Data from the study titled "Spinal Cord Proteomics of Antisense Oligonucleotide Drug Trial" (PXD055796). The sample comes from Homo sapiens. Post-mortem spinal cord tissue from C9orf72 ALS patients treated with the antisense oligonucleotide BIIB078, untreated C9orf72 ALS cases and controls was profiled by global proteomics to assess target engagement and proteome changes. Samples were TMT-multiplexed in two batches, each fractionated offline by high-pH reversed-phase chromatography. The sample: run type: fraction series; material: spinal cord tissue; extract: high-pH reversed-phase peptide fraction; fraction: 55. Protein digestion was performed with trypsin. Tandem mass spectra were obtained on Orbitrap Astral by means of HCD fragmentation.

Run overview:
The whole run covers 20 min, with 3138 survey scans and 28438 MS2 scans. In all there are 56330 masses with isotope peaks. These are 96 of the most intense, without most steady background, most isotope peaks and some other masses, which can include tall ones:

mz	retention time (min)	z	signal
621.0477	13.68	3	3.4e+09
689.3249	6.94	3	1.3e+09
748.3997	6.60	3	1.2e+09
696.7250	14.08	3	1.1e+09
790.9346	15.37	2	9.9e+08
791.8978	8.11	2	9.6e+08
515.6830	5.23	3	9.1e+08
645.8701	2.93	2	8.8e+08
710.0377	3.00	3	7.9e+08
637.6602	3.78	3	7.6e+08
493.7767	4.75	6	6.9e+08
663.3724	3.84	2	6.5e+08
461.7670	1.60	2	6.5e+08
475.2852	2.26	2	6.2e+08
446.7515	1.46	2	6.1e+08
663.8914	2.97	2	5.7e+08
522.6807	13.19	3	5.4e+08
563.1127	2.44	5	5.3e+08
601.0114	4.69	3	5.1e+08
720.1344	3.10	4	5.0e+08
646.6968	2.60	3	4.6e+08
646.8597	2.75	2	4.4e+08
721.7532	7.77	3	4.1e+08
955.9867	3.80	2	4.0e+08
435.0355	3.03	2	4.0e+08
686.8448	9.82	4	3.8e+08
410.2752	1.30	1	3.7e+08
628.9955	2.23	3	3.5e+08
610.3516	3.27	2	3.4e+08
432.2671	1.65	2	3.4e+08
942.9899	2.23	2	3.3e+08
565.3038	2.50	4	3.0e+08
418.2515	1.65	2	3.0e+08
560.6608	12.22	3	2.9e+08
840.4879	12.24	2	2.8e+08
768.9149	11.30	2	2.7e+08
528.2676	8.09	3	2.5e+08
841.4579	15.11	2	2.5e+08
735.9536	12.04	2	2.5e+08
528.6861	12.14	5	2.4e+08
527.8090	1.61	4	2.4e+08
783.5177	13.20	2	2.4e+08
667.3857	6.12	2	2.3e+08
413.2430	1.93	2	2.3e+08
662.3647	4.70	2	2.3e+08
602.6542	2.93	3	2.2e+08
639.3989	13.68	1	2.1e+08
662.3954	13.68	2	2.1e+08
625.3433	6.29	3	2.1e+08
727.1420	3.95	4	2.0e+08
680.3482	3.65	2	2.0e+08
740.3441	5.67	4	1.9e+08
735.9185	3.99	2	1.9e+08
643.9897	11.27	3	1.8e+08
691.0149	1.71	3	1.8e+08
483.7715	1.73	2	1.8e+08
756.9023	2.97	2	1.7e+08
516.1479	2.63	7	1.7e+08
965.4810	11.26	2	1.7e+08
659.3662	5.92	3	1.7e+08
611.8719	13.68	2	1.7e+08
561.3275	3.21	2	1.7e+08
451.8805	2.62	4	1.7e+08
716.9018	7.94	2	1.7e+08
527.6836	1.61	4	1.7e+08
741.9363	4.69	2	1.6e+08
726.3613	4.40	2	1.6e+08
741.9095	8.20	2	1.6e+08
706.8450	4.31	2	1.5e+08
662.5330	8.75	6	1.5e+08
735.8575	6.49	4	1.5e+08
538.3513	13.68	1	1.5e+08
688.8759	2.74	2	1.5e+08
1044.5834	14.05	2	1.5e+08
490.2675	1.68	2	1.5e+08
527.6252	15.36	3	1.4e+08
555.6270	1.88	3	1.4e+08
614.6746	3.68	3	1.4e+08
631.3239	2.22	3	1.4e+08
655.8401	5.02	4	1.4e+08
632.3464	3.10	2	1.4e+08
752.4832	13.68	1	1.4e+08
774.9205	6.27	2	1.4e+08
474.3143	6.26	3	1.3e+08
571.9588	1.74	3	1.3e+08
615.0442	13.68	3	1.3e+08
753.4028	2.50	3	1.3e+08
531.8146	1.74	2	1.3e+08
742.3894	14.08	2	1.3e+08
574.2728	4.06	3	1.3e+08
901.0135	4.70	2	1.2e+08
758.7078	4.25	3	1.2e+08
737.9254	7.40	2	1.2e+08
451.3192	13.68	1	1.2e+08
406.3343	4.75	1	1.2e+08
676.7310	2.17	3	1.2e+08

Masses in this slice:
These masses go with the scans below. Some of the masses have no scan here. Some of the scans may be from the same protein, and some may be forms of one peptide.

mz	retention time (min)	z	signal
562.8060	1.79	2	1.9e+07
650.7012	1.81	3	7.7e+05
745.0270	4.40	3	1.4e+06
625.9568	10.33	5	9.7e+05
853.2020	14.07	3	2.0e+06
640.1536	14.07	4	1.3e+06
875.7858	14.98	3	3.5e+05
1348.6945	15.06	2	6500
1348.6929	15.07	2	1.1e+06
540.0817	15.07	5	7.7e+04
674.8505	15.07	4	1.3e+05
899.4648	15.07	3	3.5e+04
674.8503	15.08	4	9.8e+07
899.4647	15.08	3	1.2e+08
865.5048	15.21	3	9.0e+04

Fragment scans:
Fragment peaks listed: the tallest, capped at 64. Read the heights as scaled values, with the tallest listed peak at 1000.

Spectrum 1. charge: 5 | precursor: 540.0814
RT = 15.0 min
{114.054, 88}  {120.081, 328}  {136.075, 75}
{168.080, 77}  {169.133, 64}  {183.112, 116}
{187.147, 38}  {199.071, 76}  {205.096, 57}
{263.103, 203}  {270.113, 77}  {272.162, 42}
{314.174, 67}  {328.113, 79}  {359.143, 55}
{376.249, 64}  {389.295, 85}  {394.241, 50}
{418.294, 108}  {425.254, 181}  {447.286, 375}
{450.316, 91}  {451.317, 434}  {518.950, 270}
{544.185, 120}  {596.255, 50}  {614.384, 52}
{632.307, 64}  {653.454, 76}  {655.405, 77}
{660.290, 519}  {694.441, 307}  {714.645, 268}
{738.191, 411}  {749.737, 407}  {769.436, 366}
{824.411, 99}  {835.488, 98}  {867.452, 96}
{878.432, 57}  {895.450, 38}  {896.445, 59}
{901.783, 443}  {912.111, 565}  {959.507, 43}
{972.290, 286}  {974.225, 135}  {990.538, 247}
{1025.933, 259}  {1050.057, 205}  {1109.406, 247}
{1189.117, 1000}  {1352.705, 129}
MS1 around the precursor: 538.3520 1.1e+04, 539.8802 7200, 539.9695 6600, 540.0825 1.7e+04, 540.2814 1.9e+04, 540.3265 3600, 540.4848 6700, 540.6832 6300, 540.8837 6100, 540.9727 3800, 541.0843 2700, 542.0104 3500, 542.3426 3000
Putative IDs:
- [TMTpro]-AAFDDAIAELDTLSEESYK[TMTpro] (confidence 90%)
Source protein: 14-3-3 protein epsilon (YWHAE, P62258)
Marked peaks:
451.317: y(1)
614.384: y(2)
959.507: y(5)
376.249: b(1)
447.286: b(2)
824.411: b(5)
895.450: b(6)
990.538: b(7)-18
867.452: a(6)
120.081: immonium F
136.075: immonium Y

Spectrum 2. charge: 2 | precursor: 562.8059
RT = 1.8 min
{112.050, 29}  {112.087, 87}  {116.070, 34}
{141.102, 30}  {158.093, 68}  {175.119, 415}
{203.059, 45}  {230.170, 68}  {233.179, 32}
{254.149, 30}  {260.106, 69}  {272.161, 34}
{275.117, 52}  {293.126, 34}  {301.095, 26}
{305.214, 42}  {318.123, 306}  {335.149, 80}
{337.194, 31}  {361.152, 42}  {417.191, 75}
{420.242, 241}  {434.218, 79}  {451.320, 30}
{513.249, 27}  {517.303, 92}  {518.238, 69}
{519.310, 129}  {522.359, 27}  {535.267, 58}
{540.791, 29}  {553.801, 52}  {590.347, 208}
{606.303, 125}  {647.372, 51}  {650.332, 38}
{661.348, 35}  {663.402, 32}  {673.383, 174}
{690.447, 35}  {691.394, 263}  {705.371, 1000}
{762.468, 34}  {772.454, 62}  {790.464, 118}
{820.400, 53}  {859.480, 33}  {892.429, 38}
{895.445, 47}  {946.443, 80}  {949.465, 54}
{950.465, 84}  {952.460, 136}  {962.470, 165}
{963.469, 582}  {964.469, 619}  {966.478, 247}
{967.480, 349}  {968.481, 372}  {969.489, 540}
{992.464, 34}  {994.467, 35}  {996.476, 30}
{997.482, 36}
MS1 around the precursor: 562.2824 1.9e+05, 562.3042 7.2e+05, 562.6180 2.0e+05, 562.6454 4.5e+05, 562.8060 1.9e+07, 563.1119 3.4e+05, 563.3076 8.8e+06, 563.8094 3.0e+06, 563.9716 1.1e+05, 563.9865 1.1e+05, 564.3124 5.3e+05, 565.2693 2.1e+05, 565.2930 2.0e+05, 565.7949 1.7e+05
Putative IDs:
- [TMTpro]-DVATVC[Carbamidomethyl]R (confidence 99%)
Source protein: Methionine adenosyltransferase 2 subunit beta (MAT2B, Q9NZL9)
Marked peaks:
175.119: y(1)
335.149: y(2)
434.218: y(3)
535.267: y(4)
606.303: y(5)
705.371: y(6)
420.242: b(1)
519.310: b(2)
590.347: b(3)
691.394: b(4)
790.464: b(5)
158.093: y(1)-17
318.123: y(2)-17
417.191: y(3)-17
518.238: y(4)-17
673.383: b(4)-18
772.454: b(5)-18
663.402: a(4)
762.468: a(5)
553.801: parent-18^2
254.149: internal VAT-18
260.106: internal VC[Carbamidomethyl]
272.161: internal VAT
361.152: internal TVC[Carbamidomethyl]
112.087: immonium R-17
305.214: whole tag

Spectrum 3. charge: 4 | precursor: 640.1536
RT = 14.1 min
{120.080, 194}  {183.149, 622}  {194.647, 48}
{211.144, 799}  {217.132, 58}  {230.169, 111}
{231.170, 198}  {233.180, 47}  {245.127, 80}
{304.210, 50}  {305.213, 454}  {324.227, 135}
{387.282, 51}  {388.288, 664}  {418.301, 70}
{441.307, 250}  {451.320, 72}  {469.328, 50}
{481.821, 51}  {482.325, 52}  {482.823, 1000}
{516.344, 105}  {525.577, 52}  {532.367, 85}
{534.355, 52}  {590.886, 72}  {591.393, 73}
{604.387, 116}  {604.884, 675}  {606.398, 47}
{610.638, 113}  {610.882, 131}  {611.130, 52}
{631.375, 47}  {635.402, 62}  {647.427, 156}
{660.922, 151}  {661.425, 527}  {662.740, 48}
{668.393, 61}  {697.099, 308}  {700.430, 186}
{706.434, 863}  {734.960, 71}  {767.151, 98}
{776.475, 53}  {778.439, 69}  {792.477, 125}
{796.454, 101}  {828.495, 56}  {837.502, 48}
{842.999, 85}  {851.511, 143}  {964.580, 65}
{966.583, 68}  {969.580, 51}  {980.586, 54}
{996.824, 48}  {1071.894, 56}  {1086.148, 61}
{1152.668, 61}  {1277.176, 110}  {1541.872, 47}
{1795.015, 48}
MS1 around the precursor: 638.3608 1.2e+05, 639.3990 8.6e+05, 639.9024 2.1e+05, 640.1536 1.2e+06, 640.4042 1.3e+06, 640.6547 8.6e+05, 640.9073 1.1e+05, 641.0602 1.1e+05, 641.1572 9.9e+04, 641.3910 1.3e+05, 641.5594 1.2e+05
Putative IDs:
- [TMTpro]-LNK[TMTpro]PFLFDTK[TMTpro]PLIV (confidence 99%)
Source protein: Calnexin (CANX, P27824)
Marked peaks:
231.170: y(2)
441.307: y(4)
418.301: b(1)
482.823: b(3)^2
604.884: b(5)^2
661.425: b(6)^2
734.960: b(7)^2
792.477: b(8)^2
842.999: b(9)^2
706.434: b(10)^3
776.475: b(12)^3
324.227: internal PLI
796.454: internal FDTK[TMTpro]
120.080: immonium F
305.213: whole tag

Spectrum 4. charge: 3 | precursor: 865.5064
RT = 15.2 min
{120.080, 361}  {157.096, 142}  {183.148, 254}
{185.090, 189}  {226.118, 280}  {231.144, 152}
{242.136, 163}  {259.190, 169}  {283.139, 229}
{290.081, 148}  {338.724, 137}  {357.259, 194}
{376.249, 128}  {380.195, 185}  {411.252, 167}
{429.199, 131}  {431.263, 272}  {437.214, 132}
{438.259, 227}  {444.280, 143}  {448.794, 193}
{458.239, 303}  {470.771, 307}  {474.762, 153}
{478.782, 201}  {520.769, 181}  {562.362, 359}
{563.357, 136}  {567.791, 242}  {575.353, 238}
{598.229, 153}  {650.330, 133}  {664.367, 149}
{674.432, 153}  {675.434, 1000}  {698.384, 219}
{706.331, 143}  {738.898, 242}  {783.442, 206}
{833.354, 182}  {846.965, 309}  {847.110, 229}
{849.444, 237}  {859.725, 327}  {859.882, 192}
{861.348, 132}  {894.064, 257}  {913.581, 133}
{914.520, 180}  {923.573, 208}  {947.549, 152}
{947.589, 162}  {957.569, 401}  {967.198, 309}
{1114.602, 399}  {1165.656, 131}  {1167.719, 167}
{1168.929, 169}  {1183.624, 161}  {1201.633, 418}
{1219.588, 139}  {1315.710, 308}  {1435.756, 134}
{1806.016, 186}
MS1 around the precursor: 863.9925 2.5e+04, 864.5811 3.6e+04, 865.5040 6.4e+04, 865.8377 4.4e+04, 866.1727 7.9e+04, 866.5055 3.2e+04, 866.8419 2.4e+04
Putative IDs:
- [TMTpro]-GTVLPQGPLLLSPSSLFSALHR (confidence 90%)
Source protein: Phosphatidate phosphatase LPIN1 (LPIN1, Q14693)
Marked peaks:
1114.602: y(10)
1201.633: y(11)
562.362: b(3)
675.434: b(4)
957.569: b(7)
1167.719: b(9)
1183.624: y(11)-18
1806.016: y(17)-17
283.139: internal PQG
380.195: internal PQGP
120.080: immonium F

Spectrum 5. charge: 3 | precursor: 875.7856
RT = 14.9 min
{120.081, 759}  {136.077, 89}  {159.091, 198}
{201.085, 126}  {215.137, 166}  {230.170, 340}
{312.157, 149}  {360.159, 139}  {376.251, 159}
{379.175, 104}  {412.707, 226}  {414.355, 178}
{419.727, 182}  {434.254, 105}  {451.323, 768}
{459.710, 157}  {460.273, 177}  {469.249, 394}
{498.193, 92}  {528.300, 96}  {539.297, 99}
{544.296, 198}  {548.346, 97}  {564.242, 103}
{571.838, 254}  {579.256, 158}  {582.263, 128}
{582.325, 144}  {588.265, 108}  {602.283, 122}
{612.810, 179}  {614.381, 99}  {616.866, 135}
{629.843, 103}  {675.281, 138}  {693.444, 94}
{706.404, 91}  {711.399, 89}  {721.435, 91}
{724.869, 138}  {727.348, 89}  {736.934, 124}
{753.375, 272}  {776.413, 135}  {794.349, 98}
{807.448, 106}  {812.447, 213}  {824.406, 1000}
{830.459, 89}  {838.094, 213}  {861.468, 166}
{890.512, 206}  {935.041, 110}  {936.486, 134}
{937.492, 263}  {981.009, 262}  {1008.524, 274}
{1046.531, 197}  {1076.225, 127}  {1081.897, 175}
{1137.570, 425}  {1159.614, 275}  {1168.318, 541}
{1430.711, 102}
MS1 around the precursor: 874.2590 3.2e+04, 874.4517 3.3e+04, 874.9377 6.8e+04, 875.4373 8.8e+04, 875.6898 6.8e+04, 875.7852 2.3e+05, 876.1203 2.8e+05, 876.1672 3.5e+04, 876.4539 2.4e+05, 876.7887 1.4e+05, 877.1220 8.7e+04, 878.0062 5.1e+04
Relative to scan 1, this peptide measures about 71.04 Da lighter. Recurring here: that scan's b(1), y(1) and y(2). Shifted by that mass: that scan's b(5) to 753.375 (b(4) here), b(6) to 824.406 (b(5) here).
Putative IDs:
- [TMTpro]-AFDDAIAELDTLSEESYK[TMTpro] (confidence 99%)
Source protein: 14-3-3 protein epsilon (YWHAE, P62258)
Marked peaks:
451.323: y(1)
614.381: y(2)
830.459: y(4)
1046.531: y(6)
1159.614: y(7)
376.251: b(1)
753.375: b(4)
824.406: b(5)
937.492: b(6)
1008.524: b(7)
1137.570: b(8)
812.447: y(4)-18
120.081: immonium F
136.077: immonium Y

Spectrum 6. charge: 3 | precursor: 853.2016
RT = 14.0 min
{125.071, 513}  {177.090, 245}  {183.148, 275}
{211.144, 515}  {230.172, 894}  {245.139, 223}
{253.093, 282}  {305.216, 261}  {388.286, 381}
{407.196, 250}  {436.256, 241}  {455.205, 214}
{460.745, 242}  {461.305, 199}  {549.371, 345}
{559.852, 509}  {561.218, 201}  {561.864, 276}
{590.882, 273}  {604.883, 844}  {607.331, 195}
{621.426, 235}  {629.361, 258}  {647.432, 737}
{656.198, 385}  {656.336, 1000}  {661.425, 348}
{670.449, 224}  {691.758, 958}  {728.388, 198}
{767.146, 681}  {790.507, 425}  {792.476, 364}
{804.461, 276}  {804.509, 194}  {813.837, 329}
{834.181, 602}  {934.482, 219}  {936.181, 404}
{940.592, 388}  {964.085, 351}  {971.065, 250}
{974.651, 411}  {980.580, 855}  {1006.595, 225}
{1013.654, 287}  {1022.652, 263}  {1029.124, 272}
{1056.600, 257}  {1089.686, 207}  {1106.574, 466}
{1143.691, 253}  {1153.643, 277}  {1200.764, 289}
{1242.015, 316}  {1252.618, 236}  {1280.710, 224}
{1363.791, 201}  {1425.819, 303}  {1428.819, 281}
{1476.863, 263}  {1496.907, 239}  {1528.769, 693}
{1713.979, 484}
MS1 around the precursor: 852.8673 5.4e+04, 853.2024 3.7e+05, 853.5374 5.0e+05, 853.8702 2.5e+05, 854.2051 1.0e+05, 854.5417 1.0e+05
Same neutral mass as scan 3, in a different charge state and at about the same time. Shared peaks include that scan's b(5)^2, b(6)^2 and b(8)^2.
Putative IDs:
- [TMTpro]-LNK[TMTpro]PFLFDTK[TMTpro]PLIV (confidence 60%)
Source protein: Calnexin (CANX, P27824), if the peptide is right
Marked peaks:
974.651: y(6)
1089.686: y(7)
1496.907: y(10)
604.883: b(5)^2
661.425: b(6)^2
792.476: b(8)^2
305.216: whole tag

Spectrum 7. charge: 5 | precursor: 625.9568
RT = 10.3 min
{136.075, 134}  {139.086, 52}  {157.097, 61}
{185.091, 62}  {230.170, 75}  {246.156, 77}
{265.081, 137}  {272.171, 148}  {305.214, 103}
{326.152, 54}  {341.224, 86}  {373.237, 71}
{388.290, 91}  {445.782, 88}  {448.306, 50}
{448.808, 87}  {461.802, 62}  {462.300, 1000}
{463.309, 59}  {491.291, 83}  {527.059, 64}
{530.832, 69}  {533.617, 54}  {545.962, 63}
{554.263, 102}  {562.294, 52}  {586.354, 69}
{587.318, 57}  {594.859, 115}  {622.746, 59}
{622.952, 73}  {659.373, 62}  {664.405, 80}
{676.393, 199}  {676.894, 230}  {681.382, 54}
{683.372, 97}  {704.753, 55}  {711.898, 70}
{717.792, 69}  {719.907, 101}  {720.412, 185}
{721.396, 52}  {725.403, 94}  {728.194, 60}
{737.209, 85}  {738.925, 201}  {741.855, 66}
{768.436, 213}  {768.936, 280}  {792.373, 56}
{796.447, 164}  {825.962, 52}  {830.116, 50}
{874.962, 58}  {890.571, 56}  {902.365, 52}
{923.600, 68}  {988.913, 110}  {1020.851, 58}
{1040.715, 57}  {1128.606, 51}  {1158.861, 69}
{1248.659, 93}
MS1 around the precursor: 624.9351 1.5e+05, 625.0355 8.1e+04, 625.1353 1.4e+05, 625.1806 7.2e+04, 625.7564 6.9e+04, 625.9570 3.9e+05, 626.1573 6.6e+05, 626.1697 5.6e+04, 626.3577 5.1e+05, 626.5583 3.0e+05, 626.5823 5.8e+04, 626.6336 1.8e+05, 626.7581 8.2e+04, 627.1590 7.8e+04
Putative IDs:
- [TMTpro]-WK[TMTpro]PPMIDNPSYQGIWK[TMTpro]PR (confidence 99%)
Source protein: Calnexin (CANX, P27824)
Marked peaks:
272.171: y(2)
445.782: y(4)^2
530.832: y(6)^2
594.859: y(7)^2
676.393: y(8)^2
719.907: y(9)^2
768.436: y(10)^2
491.291: b(1)
923.600: b(2)
462.300: b(2)^2
738.925: b(7)^2
586.354: y(7)-17^2
326.152: internal PPM
554.263: internal PPMID
136.075: immonium Y
305.214: whole tag
676.894: y(8)^2 iso1
768.936: y(10)^2 iso1

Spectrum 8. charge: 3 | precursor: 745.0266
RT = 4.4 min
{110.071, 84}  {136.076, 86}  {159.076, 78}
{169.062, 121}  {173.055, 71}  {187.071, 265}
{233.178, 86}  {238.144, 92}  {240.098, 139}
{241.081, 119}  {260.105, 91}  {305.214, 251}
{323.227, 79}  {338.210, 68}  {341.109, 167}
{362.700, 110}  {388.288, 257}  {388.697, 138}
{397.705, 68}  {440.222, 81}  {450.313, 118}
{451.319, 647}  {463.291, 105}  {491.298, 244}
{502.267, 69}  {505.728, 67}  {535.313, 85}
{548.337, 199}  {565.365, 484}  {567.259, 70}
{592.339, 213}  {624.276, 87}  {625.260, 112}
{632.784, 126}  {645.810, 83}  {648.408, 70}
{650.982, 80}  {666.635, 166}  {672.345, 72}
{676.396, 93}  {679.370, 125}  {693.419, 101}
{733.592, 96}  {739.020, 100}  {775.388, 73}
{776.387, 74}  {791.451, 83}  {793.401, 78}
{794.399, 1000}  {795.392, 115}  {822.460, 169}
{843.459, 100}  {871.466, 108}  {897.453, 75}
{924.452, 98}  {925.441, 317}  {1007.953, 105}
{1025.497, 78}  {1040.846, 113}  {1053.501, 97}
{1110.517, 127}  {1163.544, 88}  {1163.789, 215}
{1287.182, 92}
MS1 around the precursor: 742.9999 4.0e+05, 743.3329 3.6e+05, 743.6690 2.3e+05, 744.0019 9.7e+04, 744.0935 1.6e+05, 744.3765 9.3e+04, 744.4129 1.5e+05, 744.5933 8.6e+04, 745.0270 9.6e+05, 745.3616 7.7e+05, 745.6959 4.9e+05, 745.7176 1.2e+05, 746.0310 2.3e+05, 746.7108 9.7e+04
Putative IDs:
- [TMTpro]-WTSDMQGDGEEQNK[TMTpro] (confidence 99%)
Source protein: 14-3-3 protein epsilon (YWHAE, P62258)
Marked peaks:
451.319: y(1)
565.365: y(2)
693.419: y(3)
822.460: y(4)
491.298: b(1)
592.339: b(2)
679.370: b(3)
794.399: b(4)
925.441: b(5)
1053.501: b(6)
1110.517: b(7)
548.337: y(2)-17
676.396: y(3)-17
1163.544: y(8)-17
645.810: y(9)-18^2
776.387: b(4)-18
463.291: a(1)
1025.497: a(6)
739.020: parent-18^3
159.076: internal GE-28
169.062: internal GE-18
173.055: internal GD
187.071: internal GE
260.105: internal MQ
305.214: whole tag

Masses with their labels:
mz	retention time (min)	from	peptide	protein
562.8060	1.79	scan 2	[TMTpro]-DVATVC[Carbamidomethyl]R	MAT2B
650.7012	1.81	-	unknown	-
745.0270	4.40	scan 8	[TMTpro]-WTSDMQGDGEEQNK[TMTpro]	YWHAE
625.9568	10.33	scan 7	[TMTpro]-WK[TMTpro]PPMIDNPSYQGIWK[TMTpro]PR	CANX
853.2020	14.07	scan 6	[TMTpro]-LNK[TMTpro]PFLFDTK[TMTpro]PLIV (uncertain)	CANX, if the peptide is right
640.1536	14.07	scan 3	[TMTpro]-LNK[TMTpro]PFLFDTK[TMTpro]PLIV	CANX
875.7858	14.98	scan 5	[TMTpro]-AFDDAIAELDTLSEESYK[TMTpro]	YWHAE
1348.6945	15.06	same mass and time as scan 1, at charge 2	[TMTpro]-AAFDDAIAELDTLSEESYK[TMTpro]	YWHAE
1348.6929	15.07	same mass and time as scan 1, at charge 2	[TMTpro]-AAFDDAIAELDTLSEESYK[TMTpro]	YWHAE
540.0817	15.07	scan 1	[TMTpro]-AAFDDAIAELDTLSEESYK[TMTpro]	YWHAE
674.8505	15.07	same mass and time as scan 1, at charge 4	[TMTpro]-AAFDDAIAELDTLSEESYK[TMTpro]	YWHAE
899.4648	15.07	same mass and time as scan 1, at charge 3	[TMTpro]-AAFDDAIAELDTLSEESYK[TMTpro]	YWHAE
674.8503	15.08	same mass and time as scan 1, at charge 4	[TMTpro]-AAFDDAIAELDTLSEESYK[TMTpro]	YWHAE
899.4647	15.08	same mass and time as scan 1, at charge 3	[TMTpro]-AAFDDAIAELDTLSEESYK[TMTpro]	YWHAE
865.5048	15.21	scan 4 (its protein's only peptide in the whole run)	[TMTpro]-GTVLPQGPLLLSPSSLFSALHR	LPIN1 (rests on one peptide)

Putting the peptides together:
- Scans 1, 5 and 8: 3 peptides of 14-3-3 protein epsilon (YWHAE, P62258). These scans cover residues 197-215 and 231-244 of its 255 residues.
- Scans 3 and 7: 2 peptides of Calnexin (CANX, P27824). These scans cover residues 135-148 and 383-400 of its 592 residues. Scan 6 may belong here too.